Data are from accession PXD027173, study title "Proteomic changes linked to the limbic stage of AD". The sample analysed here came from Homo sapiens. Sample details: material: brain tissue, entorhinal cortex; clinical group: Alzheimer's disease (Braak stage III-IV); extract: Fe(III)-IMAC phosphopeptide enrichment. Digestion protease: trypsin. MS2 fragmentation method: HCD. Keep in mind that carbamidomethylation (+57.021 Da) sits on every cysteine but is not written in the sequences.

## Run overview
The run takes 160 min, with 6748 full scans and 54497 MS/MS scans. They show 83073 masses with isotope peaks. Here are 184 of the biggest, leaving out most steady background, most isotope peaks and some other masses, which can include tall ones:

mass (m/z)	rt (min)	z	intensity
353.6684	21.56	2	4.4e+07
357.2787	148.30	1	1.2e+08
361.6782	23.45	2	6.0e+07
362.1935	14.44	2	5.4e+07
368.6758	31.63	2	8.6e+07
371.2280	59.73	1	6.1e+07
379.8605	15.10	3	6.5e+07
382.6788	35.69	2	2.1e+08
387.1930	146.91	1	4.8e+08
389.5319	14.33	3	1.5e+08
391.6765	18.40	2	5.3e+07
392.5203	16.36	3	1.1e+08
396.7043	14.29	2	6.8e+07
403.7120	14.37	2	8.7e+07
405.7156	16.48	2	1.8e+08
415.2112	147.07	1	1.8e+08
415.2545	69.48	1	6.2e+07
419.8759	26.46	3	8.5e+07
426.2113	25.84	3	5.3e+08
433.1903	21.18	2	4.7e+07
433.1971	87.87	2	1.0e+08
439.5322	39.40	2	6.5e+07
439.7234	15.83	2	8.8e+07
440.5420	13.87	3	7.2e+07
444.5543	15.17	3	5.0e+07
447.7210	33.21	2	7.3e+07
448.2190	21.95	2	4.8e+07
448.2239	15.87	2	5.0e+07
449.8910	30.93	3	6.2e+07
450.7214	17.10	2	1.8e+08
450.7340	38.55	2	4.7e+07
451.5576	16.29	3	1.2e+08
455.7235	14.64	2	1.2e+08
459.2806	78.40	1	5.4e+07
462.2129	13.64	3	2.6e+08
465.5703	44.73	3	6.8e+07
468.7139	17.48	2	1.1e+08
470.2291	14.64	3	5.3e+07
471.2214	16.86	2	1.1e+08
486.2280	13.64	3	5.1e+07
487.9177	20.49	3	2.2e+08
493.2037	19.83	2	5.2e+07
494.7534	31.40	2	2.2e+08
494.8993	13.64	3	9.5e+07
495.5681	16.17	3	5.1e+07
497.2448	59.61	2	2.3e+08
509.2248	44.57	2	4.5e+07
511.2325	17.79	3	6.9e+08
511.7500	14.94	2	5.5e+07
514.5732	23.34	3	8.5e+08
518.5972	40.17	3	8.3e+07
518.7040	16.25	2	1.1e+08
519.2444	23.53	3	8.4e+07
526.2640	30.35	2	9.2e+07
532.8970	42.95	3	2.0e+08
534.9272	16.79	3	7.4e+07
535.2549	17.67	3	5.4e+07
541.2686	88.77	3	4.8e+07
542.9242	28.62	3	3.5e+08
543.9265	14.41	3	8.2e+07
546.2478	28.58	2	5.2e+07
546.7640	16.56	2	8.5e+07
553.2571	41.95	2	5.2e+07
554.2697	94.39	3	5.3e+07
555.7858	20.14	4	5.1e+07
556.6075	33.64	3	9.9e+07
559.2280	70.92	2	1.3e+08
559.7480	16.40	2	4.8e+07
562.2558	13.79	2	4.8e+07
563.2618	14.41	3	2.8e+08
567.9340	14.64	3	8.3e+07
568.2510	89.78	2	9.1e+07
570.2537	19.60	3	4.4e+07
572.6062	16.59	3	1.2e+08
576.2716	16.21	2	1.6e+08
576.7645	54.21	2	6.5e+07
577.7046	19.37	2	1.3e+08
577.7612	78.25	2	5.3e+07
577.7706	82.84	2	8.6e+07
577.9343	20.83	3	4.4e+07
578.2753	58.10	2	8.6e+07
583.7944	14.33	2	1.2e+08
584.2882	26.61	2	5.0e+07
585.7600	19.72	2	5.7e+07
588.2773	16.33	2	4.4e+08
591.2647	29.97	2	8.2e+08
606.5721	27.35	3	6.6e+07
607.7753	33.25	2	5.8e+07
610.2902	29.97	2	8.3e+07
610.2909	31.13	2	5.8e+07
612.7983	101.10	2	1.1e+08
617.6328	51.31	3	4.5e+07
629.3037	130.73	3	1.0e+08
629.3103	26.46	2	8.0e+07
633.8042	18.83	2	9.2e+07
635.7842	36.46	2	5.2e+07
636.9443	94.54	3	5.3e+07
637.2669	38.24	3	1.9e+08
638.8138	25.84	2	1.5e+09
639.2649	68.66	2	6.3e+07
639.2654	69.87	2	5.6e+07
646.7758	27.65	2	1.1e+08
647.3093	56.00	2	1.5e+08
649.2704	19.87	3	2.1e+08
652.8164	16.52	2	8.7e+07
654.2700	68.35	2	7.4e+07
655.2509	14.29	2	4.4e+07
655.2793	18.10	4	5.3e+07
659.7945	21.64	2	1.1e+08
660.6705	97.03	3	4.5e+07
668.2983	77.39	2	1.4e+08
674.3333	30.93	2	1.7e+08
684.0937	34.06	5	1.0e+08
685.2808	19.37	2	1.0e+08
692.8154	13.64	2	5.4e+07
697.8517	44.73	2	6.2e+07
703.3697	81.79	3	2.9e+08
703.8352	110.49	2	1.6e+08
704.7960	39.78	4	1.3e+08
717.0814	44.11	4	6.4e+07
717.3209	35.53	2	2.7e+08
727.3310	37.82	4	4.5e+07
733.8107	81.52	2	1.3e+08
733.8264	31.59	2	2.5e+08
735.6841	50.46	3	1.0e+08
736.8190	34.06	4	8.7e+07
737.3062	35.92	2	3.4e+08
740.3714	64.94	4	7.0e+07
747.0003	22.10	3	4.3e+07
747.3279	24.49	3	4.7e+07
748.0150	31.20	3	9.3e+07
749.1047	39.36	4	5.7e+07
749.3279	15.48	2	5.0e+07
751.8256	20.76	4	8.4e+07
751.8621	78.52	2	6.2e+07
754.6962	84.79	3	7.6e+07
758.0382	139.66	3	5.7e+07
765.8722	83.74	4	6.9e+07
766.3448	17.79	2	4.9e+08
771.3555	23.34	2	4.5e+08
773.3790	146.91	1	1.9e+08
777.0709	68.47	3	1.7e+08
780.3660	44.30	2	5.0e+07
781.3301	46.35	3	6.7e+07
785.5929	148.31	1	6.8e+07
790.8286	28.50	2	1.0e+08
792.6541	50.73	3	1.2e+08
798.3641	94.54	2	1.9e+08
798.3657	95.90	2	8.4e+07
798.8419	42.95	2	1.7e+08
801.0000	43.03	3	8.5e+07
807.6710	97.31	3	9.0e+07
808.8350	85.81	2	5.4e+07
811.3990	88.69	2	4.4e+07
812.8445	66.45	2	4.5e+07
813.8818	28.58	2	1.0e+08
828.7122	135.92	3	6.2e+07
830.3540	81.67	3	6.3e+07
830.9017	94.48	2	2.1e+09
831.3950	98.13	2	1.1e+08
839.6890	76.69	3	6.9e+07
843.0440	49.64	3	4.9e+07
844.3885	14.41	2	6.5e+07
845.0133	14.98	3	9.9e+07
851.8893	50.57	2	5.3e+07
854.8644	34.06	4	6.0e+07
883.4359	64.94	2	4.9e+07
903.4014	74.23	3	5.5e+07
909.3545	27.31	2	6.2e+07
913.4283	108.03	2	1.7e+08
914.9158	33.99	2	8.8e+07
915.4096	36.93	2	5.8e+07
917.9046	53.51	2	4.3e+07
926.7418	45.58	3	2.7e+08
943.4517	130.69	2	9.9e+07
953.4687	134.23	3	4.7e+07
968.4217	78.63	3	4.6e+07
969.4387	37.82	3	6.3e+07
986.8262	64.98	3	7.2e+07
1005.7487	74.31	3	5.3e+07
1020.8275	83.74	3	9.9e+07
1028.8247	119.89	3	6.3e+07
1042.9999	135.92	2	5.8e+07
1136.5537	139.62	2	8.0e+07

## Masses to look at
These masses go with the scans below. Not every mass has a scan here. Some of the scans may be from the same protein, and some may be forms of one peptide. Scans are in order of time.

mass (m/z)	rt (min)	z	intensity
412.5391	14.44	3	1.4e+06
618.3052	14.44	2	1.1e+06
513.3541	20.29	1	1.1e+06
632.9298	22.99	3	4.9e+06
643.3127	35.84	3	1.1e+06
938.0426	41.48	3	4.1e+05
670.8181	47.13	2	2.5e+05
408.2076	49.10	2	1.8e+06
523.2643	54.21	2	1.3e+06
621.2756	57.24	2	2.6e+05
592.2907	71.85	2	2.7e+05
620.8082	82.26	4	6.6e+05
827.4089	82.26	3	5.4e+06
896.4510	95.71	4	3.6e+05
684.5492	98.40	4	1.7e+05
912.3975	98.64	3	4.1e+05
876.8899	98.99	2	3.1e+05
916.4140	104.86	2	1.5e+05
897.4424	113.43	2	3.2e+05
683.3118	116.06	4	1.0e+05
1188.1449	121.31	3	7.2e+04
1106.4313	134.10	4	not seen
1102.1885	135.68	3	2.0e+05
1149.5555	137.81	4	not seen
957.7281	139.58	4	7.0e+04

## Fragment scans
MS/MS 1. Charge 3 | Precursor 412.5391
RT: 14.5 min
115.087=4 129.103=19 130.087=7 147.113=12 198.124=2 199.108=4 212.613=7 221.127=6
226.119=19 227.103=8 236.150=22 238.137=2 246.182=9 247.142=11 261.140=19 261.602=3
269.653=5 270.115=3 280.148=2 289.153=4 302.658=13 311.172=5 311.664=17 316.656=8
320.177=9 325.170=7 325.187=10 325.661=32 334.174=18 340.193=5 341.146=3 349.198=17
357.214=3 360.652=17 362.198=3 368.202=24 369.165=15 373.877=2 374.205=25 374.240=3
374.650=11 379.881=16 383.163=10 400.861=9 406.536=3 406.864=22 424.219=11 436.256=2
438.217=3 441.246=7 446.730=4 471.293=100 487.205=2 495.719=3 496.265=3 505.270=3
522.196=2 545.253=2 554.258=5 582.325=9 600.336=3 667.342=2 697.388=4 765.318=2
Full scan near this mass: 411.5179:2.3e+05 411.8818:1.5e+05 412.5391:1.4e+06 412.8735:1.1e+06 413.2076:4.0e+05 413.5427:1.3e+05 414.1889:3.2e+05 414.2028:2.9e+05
Matched peaks: 147.11 = y1 +K, 246.18 = y2 +V, 374.24 = y3 +Q, 471.29 = y4 +P, 236.15 = y4++, 600.34 = y5 +E, 697.39 = y6 +P, 349.20 = y6++, 554.26 = y9++ +KDS[Phospho], 129.10 = b2++ +KK, 270.12 = b4++ +DS[Phospho], 765.32 = b6 +PE, 383.16 = b6++, 495.72 = b8++ +PQ, 545.25 = b9++ +V, 130.09 = y1-NH3, 357.21 = y3-NH3, 582.33 = y5-H2O, 340.19 = y6-H2O++, 505.27 = y9-H3PO4++, 441.25 = b4-H3PO4, 522.20 = b4-NH3, 221.13 = b4-H3PO4++, 261.60 = b4-NH3++, 269.65 = b5-H3PO4++, 667.34 = b6-H3PO4, 334.17 = b6-H3PO4++, 374.65 = b6-NH3++, 446.73 = b8-H3PO4++, 487.21 = b8-NH3++, 496.27 = b9-H3PO4++, 379.88 = parent-H3PO4+++, 406.54 = parent-H2O+++, 406.86 = parent-NH3+++, 198.12 = internal PQ-CO, 199.11 = internal PE-CO, 226.12 = internal PQ, 227.10 = internal PE, 325.19 = internal PQV
Leading candidate: KKDS[Phospho]PEPQVK, probability 99%

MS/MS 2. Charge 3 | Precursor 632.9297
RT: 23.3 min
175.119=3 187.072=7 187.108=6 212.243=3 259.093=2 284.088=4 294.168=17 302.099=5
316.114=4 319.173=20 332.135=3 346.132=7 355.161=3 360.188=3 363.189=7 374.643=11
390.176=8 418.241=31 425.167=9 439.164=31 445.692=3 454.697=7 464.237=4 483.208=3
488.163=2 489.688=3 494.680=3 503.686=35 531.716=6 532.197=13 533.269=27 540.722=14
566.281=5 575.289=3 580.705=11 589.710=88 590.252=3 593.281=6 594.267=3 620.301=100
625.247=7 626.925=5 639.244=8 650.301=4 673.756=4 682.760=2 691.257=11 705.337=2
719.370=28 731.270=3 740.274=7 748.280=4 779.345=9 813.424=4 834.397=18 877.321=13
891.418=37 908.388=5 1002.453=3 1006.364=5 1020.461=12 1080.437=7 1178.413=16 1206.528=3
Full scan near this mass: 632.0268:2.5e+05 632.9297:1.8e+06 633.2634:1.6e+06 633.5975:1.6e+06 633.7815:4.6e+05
Matched peaks: 175.12 = y1 +R, 319.17 = y3 +GS, 418.24 = y4 +V, 533.27 = y5 +D, 620.30 = y6 +S, 719.37 = y7 +V, 360.19 = y7++, 834.40 = y8 +D, 891.42 = y9 +G, 1020.46 = y10 +E, 1206.53 = y12 +GE, 294.17 = b2 +RH, 691.26 = b5 +S[Phospho]TE, 346.13 = b5++, 748.28 = b6 +G, 374.64 = b6++, 877.32 = b7 +E, 439.16 = b7++, 1006.36 = b8 +E, 503.69 = b8++, 532.20 = b9++ +G, 1178.41 = b10 +D, 589.71 = b10++, 639.24 = b11++ +V, 682.76 = b12++ +S, 740.27 = b13++ +D, 1002.45 = y10-H2O, 363.19 = b3-H3PO4, 464.24 = b4-H3PO4, 593.28 = b5-H3PO4, 650.30 = b6-H3PO4, 779.35 = b7-H3PO4, 390.18 = b7-H3PO4++, 908.39 = b8-H3PO4, 454.70 = b8-H3PO4++, 494.68 = b8-H2O++, 483.21 = b9-H3PO4++, 1080.44 = b10-H3PO4, 540.72 = b10-H3PO4++, 580.71 = b10-H2O++, 590.25 = b11-H3PO4++, 673.76 = b12-H2O++, 731.27 = b13-H2O++, 626.93 = parent-H2O+++, 187.07 = internal EG, 187.11 = internal VS, 259.09 = internal EE, 284.09 = internal EGD-H2O, 302.10 = internal EGD, 316.11 = internal EGE
Leading candidate: RHS[Phospho]TEGEEGDVSDVGSR, probability 90%; alternatively RHST[Phospho]EGEEGDVSDVGSR, probability 10%
Too few site-determining ions to place the modification firmly.

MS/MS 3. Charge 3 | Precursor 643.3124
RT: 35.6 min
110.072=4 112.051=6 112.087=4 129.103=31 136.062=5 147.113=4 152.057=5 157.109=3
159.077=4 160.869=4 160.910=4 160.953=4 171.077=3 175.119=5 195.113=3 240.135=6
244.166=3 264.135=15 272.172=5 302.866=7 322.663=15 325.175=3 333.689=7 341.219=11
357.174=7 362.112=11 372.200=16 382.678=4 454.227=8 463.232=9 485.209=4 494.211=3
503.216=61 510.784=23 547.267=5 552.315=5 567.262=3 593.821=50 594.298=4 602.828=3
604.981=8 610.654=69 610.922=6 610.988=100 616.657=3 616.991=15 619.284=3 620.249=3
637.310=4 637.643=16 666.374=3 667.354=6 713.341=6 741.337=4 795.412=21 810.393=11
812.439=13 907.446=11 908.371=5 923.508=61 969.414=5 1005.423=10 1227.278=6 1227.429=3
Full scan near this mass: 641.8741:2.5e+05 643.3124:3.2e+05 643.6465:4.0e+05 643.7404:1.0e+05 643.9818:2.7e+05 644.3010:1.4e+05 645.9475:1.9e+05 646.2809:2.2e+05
Matched peaks: 175.12 = y1 +R, 547.27 = y5, 322.66 = y6++ +P, 908.37 = y8 +PS[Phospho], 1005.42 = y9 +P, 503.22 = y9++, 567.26 = y10++ +K, 372.20 = b3 +RTN, 667.35 = b6 +PPT, 795.41 = b7 +Q, 923.51 = b8 +K, 510.78 = b9++ +P, 157.11 = y1-H2O, 713.34 = y7-H3PO4, 357.17 = y7-H3PO4++, 810.39 = y8-H3PO4, 907.45 = y9-H3PO4, 454.23 = y9-H3PO4++, 494.21 = y9-H2O++, 325.18 = b6-H2O++, 593.82 = b11-H3PO4++, 610.65 = parent-H3PO4+++, 637.31 = parent-H2O+++, 637.64 = parent-NH3+++, 195.11 = internal PP, 362.11 = internal PPS[Phospho], 552.32 = internal PPTQK, 112.09 = Imm-R-NH3, 610.99 = parent-H3PO4+++ 13C
Leading candidate: RTNPPTQKPPS[Phospho]PPMSGR, probability 99%

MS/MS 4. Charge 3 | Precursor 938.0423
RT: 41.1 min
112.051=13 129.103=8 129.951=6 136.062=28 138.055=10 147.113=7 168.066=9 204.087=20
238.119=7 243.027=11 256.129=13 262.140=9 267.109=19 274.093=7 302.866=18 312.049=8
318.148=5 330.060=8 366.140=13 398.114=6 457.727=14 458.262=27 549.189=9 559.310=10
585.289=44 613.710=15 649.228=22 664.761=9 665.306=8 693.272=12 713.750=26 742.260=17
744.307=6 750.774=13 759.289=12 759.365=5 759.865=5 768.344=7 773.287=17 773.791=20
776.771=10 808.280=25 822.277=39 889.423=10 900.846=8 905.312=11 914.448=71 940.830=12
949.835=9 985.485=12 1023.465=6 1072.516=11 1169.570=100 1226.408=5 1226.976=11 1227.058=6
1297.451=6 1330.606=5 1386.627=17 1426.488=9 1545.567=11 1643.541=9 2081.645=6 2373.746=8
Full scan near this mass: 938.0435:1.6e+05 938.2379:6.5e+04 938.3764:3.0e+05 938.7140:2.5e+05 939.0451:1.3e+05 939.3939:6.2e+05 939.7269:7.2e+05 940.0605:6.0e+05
Matched peaks: 147.11 = y1 +K, 262.14 = y2 +D, 458.26 = y4 +PV, 559.31 = y5 +T, 914.45 = y8 +PEE, 457.73 = y8++, 985.49 = y9 +A, 1072.52 = y10 +S, 1169.57 = y11 +P, 585.29 = y11++, 665.31 = y12++ +C, 1386.63 = y13 +G, 267.11 = b2 +HE, 744.31 = b6, 549.19 = b9++ +S[Phospho]GE, 1226.41 = b10 +E, 613.71 = b10++, 1297.45 = b11 +A, 649.23 = b11++, 1426.49 = b12 +E, 713.75 = b12++, 742.26 = b13++ +G, 1643.54 = b14 +C, 822.28 = b14++, 949.84 = b17++ +PSA, 129.10 = y1-H2O, 664.76 = b12-H3PO4++, 693.27 = b13-H3PO4++, 1545.57 = b14-H3PO4, 773.29 = b14-H3PO4++, 905.31 = b16-H2O++, 900.85 = b17-H3PO4++, 940.83 = b17-H2O++, 238.12 = internal PSA-H2O, 256.13 = internal PSA, 773.79 = b14-H3PO4++ 13C
Leading candidate: HEPHQDS[Phospho]GEEAEGCPSAPEETPVDK, probability 99%

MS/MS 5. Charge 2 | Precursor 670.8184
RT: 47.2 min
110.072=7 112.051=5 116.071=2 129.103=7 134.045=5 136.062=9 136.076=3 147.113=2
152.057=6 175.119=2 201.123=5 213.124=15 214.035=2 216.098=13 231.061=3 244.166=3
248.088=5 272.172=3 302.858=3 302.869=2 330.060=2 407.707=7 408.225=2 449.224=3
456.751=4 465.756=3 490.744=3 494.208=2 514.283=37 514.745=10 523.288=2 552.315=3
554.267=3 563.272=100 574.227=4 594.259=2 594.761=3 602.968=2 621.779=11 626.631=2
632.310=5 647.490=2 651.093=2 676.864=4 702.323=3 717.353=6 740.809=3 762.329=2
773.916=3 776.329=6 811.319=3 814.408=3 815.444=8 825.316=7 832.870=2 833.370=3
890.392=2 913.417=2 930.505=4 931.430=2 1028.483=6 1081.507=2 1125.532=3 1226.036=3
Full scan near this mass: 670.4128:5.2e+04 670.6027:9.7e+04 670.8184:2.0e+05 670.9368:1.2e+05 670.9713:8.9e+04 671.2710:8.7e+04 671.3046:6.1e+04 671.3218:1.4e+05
Matched peaks: 116.07 = y1 +P, 213.12 = y2 +P, 574.23 = y5 +PPS[Phospho], 702.32 = y6 +K, 931.43 = y8 +TQ, 1028.48 = y9 +P, 514.75 = y9++, 1125.53 = y10 +P, 563.27 = y10++, 216.10 = b2 +TN, 913.42 = y8-H2O, 930.51 = y9-H3PO4, 465.76 = y9-H3PO4++, 514.28 = y10-H3PO4++, 554.27 = y10-H2O++, 552.32 = internal PPTQK
Leading candidate: TNPPTQKPPS[Phospho]PP, probability 99%

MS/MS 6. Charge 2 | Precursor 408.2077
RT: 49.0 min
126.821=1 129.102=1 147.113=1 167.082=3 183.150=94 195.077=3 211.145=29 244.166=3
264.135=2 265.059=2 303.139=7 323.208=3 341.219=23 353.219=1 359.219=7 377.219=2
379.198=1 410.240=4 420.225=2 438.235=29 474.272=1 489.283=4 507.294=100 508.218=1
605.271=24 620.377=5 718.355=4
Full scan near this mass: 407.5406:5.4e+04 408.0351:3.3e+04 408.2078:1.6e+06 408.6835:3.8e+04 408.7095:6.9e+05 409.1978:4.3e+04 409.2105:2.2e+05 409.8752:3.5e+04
Matched peaks: 147.11 = y1 +K, 244.17 = y2 +P, 341.22 = y3 +P, 508.22 = y4 +S[Phospho], 605.27 = y5 +P, 303.14 = y5++, 718.36 = y6 +L, 211.15 = b2 +PL, 129.10 = y1-H2O, 323.21 = y3-H2O, 410.24 = y4-H3PO4, 507.29 = y5-H3PO4, 620.38 = y6-H3PO4, 377.22 = b4-H3PO4, 474.27 = b5-H3PO4, 183.15 = a2, 359.22 = parent-H3PO4++, 265.06 = internal PS[Phospho]
Leading candidate: PLPS[Phospho]PPK, probability 99%

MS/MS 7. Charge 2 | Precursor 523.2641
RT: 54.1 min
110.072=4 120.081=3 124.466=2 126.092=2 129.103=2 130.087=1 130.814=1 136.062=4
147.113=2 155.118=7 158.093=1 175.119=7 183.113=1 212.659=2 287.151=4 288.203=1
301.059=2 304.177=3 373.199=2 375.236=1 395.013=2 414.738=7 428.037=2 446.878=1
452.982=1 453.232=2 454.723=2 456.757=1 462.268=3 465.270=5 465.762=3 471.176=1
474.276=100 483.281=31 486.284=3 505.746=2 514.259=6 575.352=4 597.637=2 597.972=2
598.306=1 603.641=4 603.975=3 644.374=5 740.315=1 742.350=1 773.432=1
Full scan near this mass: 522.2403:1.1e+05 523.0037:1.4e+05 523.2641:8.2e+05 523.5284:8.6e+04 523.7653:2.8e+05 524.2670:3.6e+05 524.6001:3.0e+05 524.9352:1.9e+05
Matched peaks: 175.12 = y1 +R, 288.20 = y2 +L, 375.24 = y3 +S, 462.27 = y4 +S, 575.35 = y5 +L, 742.35 = y6 +S[Phospho], 304.18 = b2 +FR, 471.18 = b3 +S[Phospho], 158.09 = y1-NH3, 644.37 = y6-H3PO4, 287.15 = b2-NH3, 373.20 = b3-H3PO4, 486.28 = b4-H3PO4, 740.32 = b6-H2O, 773.43 = b7-H3PO4, 474.28 = parent-H3PO4++, 514.26 = parent-H2O++, 120.08 = Imm-F
Leading candidate: FRS[Phospho]LSSLR, probability 99%

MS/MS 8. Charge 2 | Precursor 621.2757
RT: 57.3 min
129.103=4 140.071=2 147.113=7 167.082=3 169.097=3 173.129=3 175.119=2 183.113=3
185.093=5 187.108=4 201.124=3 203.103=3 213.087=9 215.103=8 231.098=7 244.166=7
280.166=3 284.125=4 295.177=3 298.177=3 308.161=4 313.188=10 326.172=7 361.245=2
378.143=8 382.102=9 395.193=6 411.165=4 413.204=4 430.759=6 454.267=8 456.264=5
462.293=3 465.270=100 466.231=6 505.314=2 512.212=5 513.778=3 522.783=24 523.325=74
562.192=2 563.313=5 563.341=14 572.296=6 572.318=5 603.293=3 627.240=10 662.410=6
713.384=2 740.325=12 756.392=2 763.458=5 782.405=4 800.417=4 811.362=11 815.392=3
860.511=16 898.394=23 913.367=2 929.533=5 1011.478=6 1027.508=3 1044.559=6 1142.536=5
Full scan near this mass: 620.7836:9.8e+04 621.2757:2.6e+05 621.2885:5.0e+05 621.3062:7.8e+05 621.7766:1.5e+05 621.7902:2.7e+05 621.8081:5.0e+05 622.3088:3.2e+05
Matched peaks: 175.12 = y1 +R, 913.37 = y7, 201.12 = b2 +LS, 815.39 = y7-H3PO4, 512.21 = y8-H2O++, 183.11 = b2-H2O, 173.13 = a2, 572.30 = parent-H3PO4++
Leading candidate: LSQS[Phospho]DEDVIR, probability 65%

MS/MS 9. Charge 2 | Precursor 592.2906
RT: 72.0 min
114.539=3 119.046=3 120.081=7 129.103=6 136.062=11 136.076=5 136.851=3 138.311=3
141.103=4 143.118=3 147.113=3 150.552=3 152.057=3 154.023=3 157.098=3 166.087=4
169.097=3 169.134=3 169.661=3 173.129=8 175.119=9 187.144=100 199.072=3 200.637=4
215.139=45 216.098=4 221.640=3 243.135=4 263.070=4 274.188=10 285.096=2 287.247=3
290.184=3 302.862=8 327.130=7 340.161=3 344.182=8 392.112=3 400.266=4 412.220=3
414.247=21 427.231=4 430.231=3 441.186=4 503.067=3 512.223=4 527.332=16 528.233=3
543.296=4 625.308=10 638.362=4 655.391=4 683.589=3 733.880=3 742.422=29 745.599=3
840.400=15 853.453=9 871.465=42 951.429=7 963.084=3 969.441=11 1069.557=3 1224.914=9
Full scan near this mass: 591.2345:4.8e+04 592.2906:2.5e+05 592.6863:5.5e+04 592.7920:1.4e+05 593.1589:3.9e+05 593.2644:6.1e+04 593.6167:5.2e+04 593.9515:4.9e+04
Matched peaks: 175.12 = y1 +R, 274.19 = y2 +V, 441.19 = y3 +S[Phospho], 512.22 = y4 +A, 625.31 = y5 +L, 840.40 = y7 +SQ, 969.44 = y8 +E, 215.14 = b2 +TL, 344.18 = b3 +E, 414.25 = y4-H3PO4, 527.33 = y5-H3PO4, 655.39 = y6-H3PO4, 742.42 = y7-H3PO4, 871.47 = y8-H3PO4, 951.43 = y8-H2O, 187.14 = a2, 216.10 = internal SQ, 243.14 = internal LE
Leading candidate: TLESQLAS[Phospho]VR, probability 99%

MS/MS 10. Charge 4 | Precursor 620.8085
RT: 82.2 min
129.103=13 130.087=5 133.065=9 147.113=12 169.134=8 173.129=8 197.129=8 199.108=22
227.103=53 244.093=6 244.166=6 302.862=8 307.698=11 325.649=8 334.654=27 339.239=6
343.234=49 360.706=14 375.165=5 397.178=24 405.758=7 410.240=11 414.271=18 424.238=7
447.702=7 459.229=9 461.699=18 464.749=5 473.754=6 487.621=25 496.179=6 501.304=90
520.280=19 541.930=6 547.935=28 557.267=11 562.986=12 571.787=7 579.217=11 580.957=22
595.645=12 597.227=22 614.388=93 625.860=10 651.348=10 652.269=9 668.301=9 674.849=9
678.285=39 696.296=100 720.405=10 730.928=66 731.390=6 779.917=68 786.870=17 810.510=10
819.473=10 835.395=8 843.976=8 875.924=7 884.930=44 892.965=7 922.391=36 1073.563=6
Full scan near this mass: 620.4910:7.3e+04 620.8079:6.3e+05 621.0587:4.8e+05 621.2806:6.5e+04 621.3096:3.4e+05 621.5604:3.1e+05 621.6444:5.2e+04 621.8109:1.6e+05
Matched peaks: 147.11 = y1 +K, 343.23 = y3 +PV, 414.27 = y4 +A, 501.30 = y5 +S, 614.39 = y6 +I, 307.70 = y6++, 810.51 = y8 +PV, 405.76 = y8++, 674.85 = y12++, 731.39 = y13++ +L, 779.92 = y14++ +P, 520.28 = y14+++, 892.97 = y16++ +PE, 595.65 = y16+++, 244.09 = b2 +DQ, 496.18 = b4 +DH, 597.23 = b5 +T, 696.30 = b6 +V, 397.18 = b7++ +P, 922.39 = b8 +E, 461.70 = b8++, 129.10 = y1-H2O, 130.09 = y1-NH3, 625.86 = y12-H3PO4++, 730.93 = y14-H3PO4++, 843.98 = y16-H3PO4++, 579.22 = b5-H2O, 678.29 = b6-H2O, 786.87 = b14-H3PO4++, 835.40 = b15-H3PO4++, 884.93 = b16-H3PO4++, 668.30 = a6, 169.13 = internal VP-CO, 197.13 = internal VP, 199.11 = internal PE-CO, 227.10 = internal PE, 339.24 = internal PLK
Leading candidate: DQDHTVPEPLKNES[Phospho]PVISAPVK, probability 99%

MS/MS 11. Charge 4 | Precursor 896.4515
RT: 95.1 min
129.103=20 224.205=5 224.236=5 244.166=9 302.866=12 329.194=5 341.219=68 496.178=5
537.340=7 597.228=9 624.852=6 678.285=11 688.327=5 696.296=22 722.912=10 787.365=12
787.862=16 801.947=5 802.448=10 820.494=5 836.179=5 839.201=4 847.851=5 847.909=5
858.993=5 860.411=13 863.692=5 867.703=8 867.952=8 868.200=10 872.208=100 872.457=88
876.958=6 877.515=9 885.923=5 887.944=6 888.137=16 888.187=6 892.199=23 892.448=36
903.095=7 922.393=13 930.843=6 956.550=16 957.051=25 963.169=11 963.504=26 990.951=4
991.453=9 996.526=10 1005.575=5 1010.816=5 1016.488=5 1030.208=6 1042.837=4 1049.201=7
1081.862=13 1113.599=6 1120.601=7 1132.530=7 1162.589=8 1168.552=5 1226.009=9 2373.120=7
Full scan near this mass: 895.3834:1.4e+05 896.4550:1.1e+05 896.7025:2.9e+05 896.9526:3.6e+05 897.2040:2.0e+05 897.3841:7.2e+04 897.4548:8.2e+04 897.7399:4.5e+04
Relative to scan 10, the neutral mass is about 1102.57 Da heavier. Recurring here: scan 10's b4, b5, b6 and b8. Shifted by that mass, divided by the ion's charge: scan 10's y16+++ to 963.17 (y27+++ here).
Matched peaks: 244.17 = y2 +PK, 341.22 = y3 +P, 537.34 = y5 +PV, 820.49 = y8 +PSV, 877.52 = y9 +G, 1005.58 = y10 +Q, 1120.60 = y11 +D, 624.85 = y12++ +K, 722.91 = y14++ +PV, 801.95 = y16++ +SA, 956.55 = y19++ +PVI, 963.17 = y27+++, 496.18 = b4, 597.23 = b5 +T, 696.30 = b6 +V, 922.39 = b8 +PE, 1132.53 = b10 +PL, 688.33 = b12++ +KN[Deamidated], 990.95 = b17++, 129.10 = y1-H2O, 678.29 = b6-H2O, 787.37 = b14-H3PO4++, 892.20 = parent-NH3++++, 787.86 = b14-H3PO4++ 13C, 892.45 = parent-NH3++++ 13C, 957.05 = y19++ 13C, 963.50 = y27+++ 13C, 991.45 = b17++ 13C
Leading candidate: DQDHTVPEPLKN[Deamidated]ES[Phospho]PVISAPVKDQGPSVPVPPK, probability 90%

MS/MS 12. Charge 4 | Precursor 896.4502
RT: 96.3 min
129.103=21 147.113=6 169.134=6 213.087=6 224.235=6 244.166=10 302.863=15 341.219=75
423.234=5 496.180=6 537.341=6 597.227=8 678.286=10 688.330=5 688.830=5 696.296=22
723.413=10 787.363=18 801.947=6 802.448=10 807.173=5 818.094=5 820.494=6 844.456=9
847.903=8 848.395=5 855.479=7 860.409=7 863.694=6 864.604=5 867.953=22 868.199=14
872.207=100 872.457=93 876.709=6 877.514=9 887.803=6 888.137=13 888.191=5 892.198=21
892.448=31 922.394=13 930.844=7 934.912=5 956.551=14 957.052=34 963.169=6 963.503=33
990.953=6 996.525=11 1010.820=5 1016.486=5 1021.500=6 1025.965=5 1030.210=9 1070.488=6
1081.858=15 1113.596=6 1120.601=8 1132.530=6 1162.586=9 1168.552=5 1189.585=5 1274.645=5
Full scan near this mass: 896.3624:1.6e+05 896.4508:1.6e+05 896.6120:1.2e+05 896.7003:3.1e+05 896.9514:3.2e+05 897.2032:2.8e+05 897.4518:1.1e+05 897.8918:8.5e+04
Same precursor as scan 11. The peaks in common include scan 11's y3, y5, y8, y9, y11, y16++, y19++ and y27+++.
Matched peaks: 147.11 = y1 +K, 244.17 = y2 +P, 341.22 = y3 +P, 537.34 = y5 +PV, 820.49 = y8 +PSV, 877.51 = y9 +G, 1120.60 = y11 +DQ, 801.95 = y16++, 956.55 = y19++ +PVI, 887.80 = y25+++, 963.17 = y27+++ +PE, 496.18 = b4, 597.23 = b5 +T, 696.30 = b6 +V, 922.39 = b8 +PE, 1132.53 = b10 +PL, 688.33 = b12++ +KN[Deamidated], 990.95 = b17++, 129.10 = y1-H2O, 678.29 = b6-H2O, 787.36 = b14-H3PO4++, 1025.97 = b18-NH3++, 892.20 = parent-NH3++++, 688.83 = b12++ 13C, 802.45 = y16++ 13C, 888.14 = y25+++ 13C, 892.45 = parent-NH3++++ 13C
Leading candidate: DQDHTVPEPLKN[Deamidated]ES[Phospho]PVISAPVKDQGPSVPVPPK, probability 90%

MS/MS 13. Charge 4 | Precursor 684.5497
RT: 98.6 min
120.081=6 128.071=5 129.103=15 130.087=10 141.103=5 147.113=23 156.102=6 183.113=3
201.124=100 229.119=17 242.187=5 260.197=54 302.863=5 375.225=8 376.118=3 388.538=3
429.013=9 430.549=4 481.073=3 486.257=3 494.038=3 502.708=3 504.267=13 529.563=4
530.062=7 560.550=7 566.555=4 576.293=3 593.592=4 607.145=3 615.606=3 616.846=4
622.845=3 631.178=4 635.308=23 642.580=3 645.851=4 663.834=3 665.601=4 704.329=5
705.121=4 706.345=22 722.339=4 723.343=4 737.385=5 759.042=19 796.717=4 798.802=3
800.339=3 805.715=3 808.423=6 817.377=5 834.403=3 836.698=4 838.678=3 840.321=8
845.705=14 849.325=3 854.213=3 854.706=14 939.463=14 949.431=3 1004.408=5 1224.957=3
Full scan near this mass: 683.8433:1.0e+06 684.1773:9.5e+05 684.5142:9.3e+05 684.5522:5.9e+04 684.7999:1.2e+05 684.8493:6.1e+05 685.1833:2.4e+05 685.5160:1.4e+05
Matched peaks: 147.11 = y1 +K, 260.20 = y2 +I, 737.39 = y6, 808.42 = y7 +A, 939.46 = y8 +M, 798.80 = b14++, 849.33 = b15++ +T, 566.56 = b15+++, 129.10 = y1-H2O, 130.09 = y1-NH3, 242.19 = y2-H2O, 1004.41 = b9-H3PO4, 502.71 = b9-H3PO4++, 800.34 = b15-H3PO4++, 840.32 = b15-H2O++, 120.08 = Imm-F
Leading candidate: HDEESHSLS[Phospho]PPGENTVMADSFQIK, probability 60%; alternatively HDEESHS[Phospho]LSPPGENTVMADSFQIK, probability 20%; alternatively HDEES[Phospho]HSLSPPGENTVMADSFQIK, probability 10%
Too few site-determining ions to place the modification firmly.

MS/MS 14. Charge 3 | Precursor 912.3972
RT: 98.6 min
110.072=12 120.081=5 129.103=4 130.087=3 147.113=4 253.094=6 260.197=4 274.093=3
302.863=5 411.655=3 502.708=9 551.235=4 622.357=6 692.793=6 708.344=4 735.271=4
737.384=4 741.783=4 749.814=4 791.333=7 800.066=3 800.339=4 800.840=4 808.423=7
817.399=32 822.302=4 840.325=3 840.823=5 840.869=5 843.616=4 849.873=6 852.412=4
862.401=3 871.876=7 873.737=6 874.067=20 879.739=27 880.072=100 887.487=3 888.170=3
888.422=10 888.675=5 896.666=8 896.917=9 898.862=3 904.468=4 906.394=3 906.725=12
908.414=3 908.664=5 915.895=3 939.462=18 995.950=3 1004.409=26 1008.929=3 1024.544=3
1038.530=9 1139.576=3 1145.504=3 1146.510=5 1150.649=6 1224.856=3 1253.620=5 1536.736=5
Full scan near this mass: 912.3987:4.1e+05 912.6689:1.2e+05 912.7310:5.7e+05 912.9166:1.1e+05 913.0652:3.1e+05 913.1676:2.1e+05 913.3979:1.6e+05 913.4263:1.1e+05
Matched peaks: 147.11 = y1 +K, 260.20 = y2 +I, 622.36 = y5 +SFQ, 737.38 = y6 +D, 808.42 = y7 +A, 939.46 = y8 +M, 1038.53 = y9 +V, 1139.58 = y10 +T, 1253.62 = y11 +N, 1536.74 = y14 +PGE, 817.40 = y15++ +P, 253.09 = b2 +HD, 735.27 = b6, 822.30 = b7 +S, 411.66 = b7++, 741.78 = b13++, 898.86 = b16++ +NTV, 129.10 = y1-H2O, 130.09 = y1-NH3, 1004.41 = b9-H3PO4, 502.71 = b9-H3PO4++, 551.24 = b10-H3PO4++, 692.79 = b13-H3PO4++, 749.81 = b14-H3PO4++, 800.34 = b15-H3PO4++, 840.33 = b15-H2O++, 849.87 = b16-H3PO4++, 879.74 = parent-H3PO4+++, 906.39 = parent-H2O+++, 906.73 = parent-NH3+++, 110.07 = Imm-H, 120.08 = Imm-F, 800.84 = b15-H3PO4++ 13C, 840.82 = b15-H2O++ 13C
Leading candidate: HDEESHSLS[Phospho]PPGENTVMADSFQIK, probability 98%

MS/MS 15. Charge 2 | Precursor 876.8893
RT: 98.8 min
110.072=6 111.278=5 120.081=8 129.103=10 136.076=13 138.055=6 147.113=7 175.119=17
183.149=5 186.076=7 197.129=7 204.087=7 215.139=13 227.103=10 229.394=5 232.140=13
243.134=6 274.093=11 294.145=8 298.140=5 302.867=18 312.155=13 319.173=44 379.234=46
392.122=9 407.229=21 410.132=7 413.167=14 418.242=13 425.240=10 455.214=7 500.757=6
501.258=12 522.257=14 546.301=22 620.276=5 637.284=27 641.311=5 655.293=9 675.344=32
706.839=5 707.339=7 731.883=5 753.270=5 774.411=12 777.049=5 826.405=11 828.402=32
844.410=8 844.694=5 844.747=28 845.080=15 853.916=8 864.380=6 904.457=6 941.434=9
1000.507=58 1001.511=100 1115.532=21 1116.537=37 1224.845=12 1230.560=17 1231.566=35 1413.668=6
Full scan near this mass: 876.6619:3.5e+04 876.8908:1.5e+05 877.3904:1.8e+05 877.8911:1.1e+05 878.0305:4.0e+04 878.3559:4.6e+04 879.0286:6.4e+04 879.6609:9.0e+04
Matched peaks: 175.12 = y1 +R, 232.14 = y2 +G, 319.17 = y3 +S, 418.24 = y4 +V, 546.30 = y5 +Q, 675.34 = y6 +E, 774.41 = y7 +V, 1000.51 = y9 +PE, 500.76 = y9++, 1115.53 = y10 +D, 1230.56 = y11 +D, 243.13 = b2 +EL, 410.13 = b3 +S[Phospho], 753.27 = b6 +LDD, 706.84 = y13-H3PO4++, 312.16 = b3-H3PO4, 392.12 = b3-H2O, 425.24 = b4-H3PO4, 655.29 = b6-H3PO4, 215.14 = a2, 455.21 = internal PEVE, 707.34 = y13-H3PO4++ 13C
Leading candidate: ELS[Phospho]LDDPEVEQVSGR, probability 99%

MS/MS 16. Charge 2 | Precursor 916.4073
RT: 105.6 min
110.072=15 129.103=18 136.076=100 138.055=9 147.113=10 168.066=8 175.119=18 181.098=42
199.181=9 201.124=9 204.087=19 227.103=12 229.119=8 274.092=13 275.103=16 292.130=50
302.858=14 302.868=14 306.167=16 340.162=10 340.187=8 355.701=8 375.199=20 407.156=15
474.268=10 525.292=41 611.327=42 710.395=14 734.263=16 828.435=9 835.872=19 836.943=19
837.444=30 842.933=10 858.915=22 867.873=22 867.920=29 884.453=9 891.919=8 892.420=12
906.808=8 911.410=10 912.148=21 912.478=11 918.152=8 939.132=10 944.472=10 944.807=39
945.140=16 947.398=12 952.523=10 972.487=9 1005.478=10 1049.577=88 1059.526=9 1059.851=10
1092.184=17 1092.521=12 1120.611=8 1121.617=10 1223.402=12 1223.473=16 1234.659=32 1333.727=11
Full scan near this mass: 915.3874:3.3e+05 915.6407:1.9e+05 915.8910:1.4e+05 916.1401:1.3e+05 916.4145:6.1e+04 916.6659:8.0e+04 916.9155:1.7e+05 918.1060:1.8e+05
Matched peaks: no assignments
Leading candidate: unassigned

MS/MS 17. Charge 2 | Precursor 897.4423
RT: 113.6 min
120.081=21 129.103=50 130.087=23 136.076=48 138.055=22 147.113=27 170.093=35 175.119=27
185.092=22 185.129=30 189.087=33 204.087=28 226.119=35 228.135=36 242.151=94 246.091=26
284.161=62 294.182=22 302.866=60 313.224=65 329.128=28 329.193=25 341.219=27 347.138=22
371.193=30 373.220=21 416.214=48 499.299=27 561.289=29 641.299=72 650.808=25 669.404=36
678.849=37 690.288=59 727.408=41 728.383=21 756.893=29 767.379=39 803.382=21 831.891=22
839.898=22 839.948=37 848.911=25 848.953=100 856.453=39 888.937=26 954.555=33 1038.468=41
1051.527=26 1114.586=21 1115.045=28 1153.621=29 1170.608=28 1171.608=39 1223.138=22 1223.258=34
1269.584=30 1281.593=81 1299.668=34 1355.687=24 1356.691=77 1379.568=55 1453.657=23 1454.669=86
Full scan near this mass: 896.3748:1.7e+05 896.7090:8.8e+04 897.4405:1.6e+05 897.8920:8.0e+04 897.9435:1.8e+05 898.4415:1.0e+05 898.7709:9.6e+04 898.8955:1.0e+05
Matched peaks: 175.12 = y1 +R, 767.38 = y7, 1051.53 = y10 +GVQ, 1453.66 = y15, 185.13 = b2 +AL, 242.15 = b3 +G, 341.22 = b4 +V, 499.30 = y5-H3PO4, 669.40 = y7-H3PO4, 1170.61 = y12-H3PO4, 1355.69 = y15-H3PO4, 313.22 = a4, 888.94 = parent-NH3++, 1171.61 = y12-H3PO4 13C
Leading candidate: ALGVGGAGCGVQGLAS[Phospho]LAR, probability 90%

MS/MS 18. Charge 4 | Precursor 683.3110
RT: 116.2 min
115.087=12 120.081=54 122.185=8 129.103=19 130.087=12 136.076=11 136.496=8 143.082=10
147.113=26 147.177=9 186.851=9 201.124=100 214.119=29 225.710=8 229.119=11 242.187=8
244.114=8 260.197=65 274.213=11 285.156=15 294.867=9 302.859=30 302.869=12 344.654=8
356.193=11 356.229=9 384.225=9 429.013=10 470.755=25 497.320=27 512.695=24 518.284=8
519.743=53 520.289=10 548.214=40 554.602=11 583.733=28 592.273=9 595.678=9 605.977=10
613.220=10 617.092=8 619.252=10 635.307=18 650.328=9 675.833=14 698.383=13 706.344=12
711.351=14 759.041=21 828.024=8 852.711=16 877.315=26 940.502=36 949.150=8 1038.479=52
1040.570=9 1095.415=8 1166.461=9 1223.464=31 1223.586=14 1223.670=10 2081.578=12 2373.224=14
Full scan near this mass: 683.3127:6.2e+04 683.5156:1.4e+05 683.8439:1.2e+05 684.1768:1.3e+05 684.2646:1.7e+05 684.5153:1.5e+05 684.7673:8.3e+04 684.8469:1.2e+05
Matched peaks: 147.11 = y1 +K, 497.32 = y4 +PPR, 1038.48 = y9, 519.74 = y9++, 675.83 = y13++, 711.35 = y14++ +A, 877.32 = b8, 512.70 = b9++ +F, 1095.42 = b10 +A, 548.21 = b10++, 1166.46 = b11 +A, 583.73 = b11++, 619.25 = b12++ +A, 129.10 = y1-H2O, 130.09 = y1-NH3, 940.50 = y9-H3PO4, 470.76 = y9-H3PO4++, 520.29 = y10-H3PO4++, 115.09 = internal AA-CO, 143.08 = internal AA, 214.12 = internal AAA, 285.16 = internal AAAA, 120.08 = Imm-F, 136.08 = Imm-Y
Leading candidate: SHSFDMGDFAAAAAGGVVPGGYS[Phospho]PPRK at M+1, probability 90%

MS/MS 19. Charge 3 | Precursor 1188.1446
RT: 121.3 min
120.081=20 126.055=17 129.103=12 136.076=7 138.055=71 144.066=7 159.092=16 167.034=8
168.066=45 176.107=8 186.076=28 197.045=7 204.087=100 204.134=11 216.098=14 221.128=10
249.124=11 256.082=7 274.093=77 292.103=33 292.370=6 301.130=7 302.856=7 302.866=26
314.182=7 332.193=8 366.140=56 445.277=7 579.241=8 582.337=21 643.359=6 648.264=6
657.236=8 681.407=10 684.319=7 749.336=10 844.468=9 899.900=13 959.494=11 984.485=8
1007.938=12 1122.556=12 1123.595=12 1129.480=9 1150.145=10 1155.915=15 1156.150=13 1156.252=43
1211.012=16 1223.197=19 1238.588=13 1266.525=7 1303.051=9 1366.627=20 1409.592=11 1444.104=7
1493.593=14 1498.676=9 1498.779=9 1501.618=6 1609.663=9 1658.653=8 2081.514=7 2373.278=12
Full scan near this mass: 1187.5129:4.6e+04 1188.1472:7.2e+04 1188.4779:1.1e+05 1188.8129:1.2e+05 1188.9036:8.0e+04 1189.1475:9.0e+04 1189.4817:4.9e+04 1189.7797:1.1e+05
Matched peaks: 204.13 = y2 +GK, 332.19 = y3 +Q, 445.28 = y4 +L, 582.34 = y5 +H, 681.41 = y6 +V, 844.47 = y7 +Y, 959.49 = y8 +D, 1122.56 = y9 +Y, 1366.63 = y11 +ED, 749.34 = y12++ +M, 1303.05 = y22++, 249.12 = b2 +FT, 579.24 = b5 +SQD, 129.10 = y1-H2O, 314.18 = y3-H2O, 648.26 = b6-H3PO4, 221.13 = a2, 120.08 = Imm-F, 136.08 = Imm-Y, 159.09 = Imm-W
Leading candidate: FTSQDS[Phospho]PDGQYENSEGGWMEDYDYVHLQGK, probability 85%

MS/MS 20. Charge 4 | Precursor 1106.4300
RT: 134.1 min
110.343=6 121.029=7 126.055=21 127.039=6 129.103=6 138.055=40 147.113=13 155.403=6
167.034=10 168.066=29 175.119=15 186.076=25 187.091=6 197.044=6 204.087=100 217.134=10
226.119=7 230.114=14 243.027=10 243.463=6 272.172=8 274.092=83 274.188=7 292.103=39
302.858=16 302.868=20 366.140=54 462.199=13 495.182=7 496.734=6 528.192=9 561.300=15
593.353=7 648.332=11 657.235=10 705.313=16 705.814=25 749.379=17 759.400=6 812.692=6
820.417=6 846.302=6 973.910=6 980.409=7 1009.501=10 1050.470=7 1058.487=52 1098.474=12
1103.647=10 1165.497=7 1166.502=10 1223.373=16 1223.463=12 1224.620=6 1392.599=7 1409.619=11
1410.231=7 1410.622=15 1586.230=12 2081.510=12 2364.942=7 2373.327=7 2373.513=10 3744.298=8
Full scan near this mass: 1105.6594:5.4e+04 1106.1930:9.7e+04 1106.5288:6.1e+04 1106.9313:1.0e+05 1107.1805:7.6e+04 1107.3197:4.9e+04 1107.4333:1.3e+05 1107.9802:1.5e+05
Matched peaks: 175.12 = y1 +R, 274.19 = y2 +V, 561.30 = y5 +GTE, 648.33 = y6 +S, 749.38 = y7 +T, 820.42 = y8 +A, 1050.47 = y10 +DD, 1165.50 = y11 +D, 1409.62 = y13 +PF, 705.31 = y13++, 230.11 = b2 +TQ, 1392.60 = y13-NH3, 462.20 = b4-H3PO4, 705.81 = y13++ 13C, 1166.50 = y11 13C, 1410.62 = y13 13C
Leading candidate: TQS[Phospho]YPTDWSDDESNNPFSSTDANGDSNPFDDDATSGTEVR at M+1, probability 40%; alternatively TQSYPTDWSDDESNNPFSSTDAN[Deamidated]GDS[Phospho]NPFDDDATSGTEVR, probability 10%; alternatively TQSYPTDWS[Phospho]DDESNNPFSSTDANGDSNPFDDDATSGTEVR at M+1, probability 10%

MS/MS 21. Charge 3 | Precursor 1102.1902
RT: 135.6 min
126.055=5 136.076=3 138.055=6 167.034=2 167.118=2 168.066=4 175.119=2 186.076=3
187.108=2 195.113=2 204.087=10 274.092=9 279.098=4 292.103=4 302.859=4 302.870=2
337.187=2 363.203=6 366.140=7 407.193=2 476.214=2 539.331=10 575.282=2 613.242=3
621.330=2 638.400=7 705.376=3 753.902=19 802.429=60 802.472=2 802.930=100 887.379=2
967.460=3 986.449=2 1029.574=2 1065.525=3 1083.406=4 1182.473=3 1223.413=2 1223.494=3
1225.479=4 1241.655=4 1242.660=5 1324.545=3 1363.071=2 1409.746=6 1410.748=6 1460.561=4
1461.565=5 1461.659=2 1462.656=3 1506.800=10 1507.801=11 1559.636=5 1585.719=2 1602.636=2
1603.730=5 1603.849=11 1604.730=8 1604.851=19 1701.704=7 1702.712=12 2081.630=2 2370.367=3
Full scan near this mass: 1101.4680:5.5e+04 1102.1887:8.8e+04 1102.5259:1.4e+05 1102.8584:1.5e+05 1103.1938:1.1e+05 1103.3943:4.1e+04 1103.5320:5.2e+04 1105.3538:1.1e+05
Matched peaks: 175.12 = y1 +R, 539.33 = y5, 638.40 = y6 +V, 1029.57 = y9 +LYD, 1241.66 = y11 +PD, 621.33 = y11++, 1409.75 = y13 +PA, 705.38 = y13++, 1506.80 = y14 +P, 753.90 = y14++, 1603.85 = y15 +P, 802.43 = y15++, 337.19 = b4, 1225.48 = b12, 1324.55 = b13 +V, 1602.64 = b15 +YD, 1701.70 = b16 +V, 1603.73 = b16-H3PO4, 363.20 = internal APPP, 407.19 = internal PPPD, 575.28 = internal PPPAPD, 136.08 = Imm-Y, 802.93 = y15++ 13C, 1242.66 = y11 13C, 1410.75 = y13 13C, 1507.80 = y14 13C, 1604.73 = b16-H3PO4 13C, 1604.85 = y15 13C, 1702.71 = b16 13C
Leading candidate: AAPPPDS[Phospho]PPAEDVYDVPPPAPDLYDVPPGLR, probability 90%

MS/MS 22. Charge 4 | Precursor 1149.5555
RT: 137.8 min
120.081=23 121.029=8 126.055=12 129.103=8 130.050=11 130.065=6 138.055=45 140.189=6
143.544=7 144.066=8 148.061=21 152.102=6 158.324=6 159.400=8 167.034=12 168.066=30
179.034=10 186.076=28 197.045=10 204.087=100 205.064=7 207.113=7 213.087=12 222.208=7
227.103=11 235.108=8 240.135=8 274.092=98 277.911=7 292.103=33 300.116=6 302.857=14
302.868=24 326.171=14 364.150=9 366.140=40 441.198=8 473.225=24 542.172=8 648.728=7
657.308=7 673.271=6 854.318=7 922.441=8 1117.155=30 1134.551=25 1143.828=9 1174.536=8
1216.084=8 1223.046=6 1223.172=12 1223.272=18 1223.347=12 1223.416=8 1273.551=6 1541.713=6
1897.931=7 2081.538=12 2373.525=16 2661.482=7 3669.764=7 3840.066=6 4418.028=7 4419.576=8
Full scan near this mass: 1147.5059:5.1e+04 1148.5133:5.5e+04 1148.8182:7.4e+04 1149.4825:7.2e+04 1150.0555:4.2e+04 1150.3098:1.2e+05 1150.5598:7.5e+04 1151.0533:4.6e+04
Matched peaks: no assignments
Leading candidate: none found

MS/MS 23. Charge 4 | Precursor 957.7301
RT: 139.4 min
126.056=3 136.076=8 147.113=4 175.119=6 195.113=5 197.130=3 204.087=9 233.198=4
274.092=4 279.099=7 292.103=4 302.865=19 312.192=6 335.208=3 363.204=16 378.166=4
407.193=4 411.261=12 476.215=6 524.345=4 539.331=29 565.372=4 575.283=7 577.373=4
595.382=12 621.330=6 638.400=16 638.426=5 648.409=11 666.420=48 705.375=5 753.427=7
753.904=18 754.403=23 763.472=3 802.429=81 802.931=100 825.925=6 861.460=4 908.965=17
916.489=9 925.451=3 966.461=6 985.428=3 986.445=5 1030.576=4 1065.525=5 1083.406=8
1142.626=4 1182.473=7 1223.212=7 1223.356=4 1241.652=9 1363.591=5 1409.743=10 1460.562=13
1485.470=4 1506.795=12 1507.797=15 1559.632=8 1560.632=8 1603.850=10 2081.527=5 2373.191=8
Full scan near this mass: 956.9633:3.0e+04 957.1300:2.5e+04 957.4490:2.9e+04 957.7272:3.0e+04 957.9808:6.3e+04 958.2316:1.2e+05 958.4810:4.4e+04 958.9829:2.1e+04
Compared with scan 21, this peptide measures about 523.34 Da heavier. Recurring here: scan 21's y11, y11++, y13, y13++, y14, y14++, y15 and y15++.
Matched peaks: 175.12 = y1 +R, 539.33 = y5, 638.40 = y6 +V, 753.43 = y7 +D, 916.49 = y8 +Y, 1241.65 = y11 +PDL, 621.33 = y11++, 1409.74 = y13 +PA, 705.38 = y13++, 1506.80 = y14 +P, 753.90 = y14++, 1603.85 = y15 +P, 802.43 = y15++, 312.19 = b3 +TPL, 411.26 = b4 +V, 524.35 = b5 +L, 595.38 = b6 +A, 666.42 = b7 +A, 763.47 = b8 +P, 577.37 = b6-H2O, 648.41 = b7-H2O, 638.43 = a7, 195.11 = internal PP, 197.13 = internal VP, 279.10 = internal YD, 363.20 = internal APPP, 378.17 = internal DVY, 407.19 = internal PPPD, 565.37 = internal PLVLAA, 575.28 = internal PPPAPD, 136.08 = Imm-Y, 754.40 = y14++ 13C, 802.93 = y15++ 13C, 1507.80 = y14 13C
Leading candidate: TPLVLAAPPPDS[Phospho]PPAEDVYDVPPPAPDLYDVPPGLR, probability 85%; alternatively TPLVLAAPPPDSPPAEDVY[Phospho]DVPPPAPDLYDVPPGLR, probability 5%
Too few site-determining ions to place the modification firmly.

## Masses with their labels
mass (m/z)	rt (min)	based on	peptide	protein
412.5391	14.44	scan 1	KKDS[Phospho]PEPQVK	CLMN
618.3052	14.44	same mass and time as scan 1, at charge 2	KKDS[Phospho]PEPQVK	CLMN
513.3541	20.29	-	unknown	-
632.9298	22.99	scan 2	RHS[Phospho]TEGEEGDVSDVGSR (site uncertain)	FBXO41
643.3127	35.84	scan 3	RTNPPTQKPPS[Phospho]PPMSGR	ABI1
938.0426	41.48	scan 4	HEPHQDS[Phospho]GEEAEGCPSAPEETPVDK	CLMN
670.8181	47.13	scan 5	TNPPTQKPPS[Phospho]PP	ABI1
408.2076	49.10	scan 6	PLPS[Phospho]PPK	BCAR1
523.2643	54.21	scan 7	FRS[Phospho]LSSLR	FBXO41 (or a close relative)
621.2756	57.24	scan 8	LSQS[Phospho]DEDVIR (uncertain)	WDR26, if the peptide is right
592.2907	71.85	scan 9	TLESQLAS[Phospho]VR	CC2D1B
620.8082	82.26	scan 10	DQDHTVPEPLKNES[Phospho]PVISAPVK	MAP6
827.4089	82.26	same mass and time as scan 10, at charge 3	DQDHTVPEPLKNES[Phospho]PVISAPVK	MAP6
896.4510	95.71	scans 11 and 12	DQDHTVPEPLKN[Deamidated]ES[Phospho]PVISAPVKDQGPSVPVPPK	MAP6
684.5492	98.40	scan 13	HDEESHSLS[Phospho]PPGENTVMADSFQIK (site uncertain)	CLMN
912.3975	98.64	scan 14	HDEESHSLS[Phospho]PPGENTVMADSFQIK	CLMN
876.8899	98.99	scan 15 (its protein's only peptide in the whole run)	ELS[Phospho]LDDPEVEQVSGR	AARSD1 (rests on one peptide)
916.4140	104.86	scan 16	unknown	-
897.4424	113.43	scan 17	ALGVGGAGCGVQGLAS[Phospho]LAR	FBXO41
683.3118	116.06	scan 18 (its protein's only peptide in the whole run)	SHSFDMGDFAAAAAGGVVPGGYS[Phospho]PPRK at M+1	LRFN2 (rests on one peptide)
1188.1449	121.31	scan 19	FTSQDS[Phospho]PDGQYENSEGGWMEDYDYVHLQGK	BCAR1
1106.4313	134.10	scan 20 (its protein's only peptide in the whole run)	TQS[Phospho]YPTDWSDDESNNPFSSTDANGDSNPFDDDATSGTEVR at M+1 (only a guess)	PACSIN2, if the peptide is right (rests on one peptide)
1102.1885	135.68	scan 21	AAPPPDS[Phospho]PPAEDVYDVPPPAPDLYDVPPGLR	BCAR1
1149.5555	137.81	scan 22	unknown	-
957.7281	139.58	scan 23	TPLVLAAPPPDS[Phospho]PPAEDVYDVPPPAPDLYDVPPGLR (site uncertain)	BCAR1

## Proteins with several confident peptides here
- Scans 1, 4, 13 and 14: 3 peptides of Calmin (CLMN, Q96JQ2). These scans cover residues 518-541, 616-625 and 629-653 of its 1002 residues.
- Scans 2, 7 and 17: 3 peptides of F-box only protein 41 (FBXO41, Q8TF61). These scans cover residues 19-26, 476-492 and 747-765 of its 875 residues. 1 of the peptides could also come from a close relative.
- Scans 3 and 5: 2 peptides of Abl interactor 1 (ABI1, Q8IZP0). These scans cover residues 173-189 of its 508 residues.
- Scans 6, 19, 21 and 23: 4 peptides of Breast cancer anti-estrogen resistance protein 1 (BCAR1, P56945). These scans cover residues 344-379 and 636-672 of its 870 residues.
- Scans 10, 11 and 12: 2 peptides of Microtubule-associated protein 6 (MAP6, Q96JE9). These scans cover residues 506-538 of its 813 residues.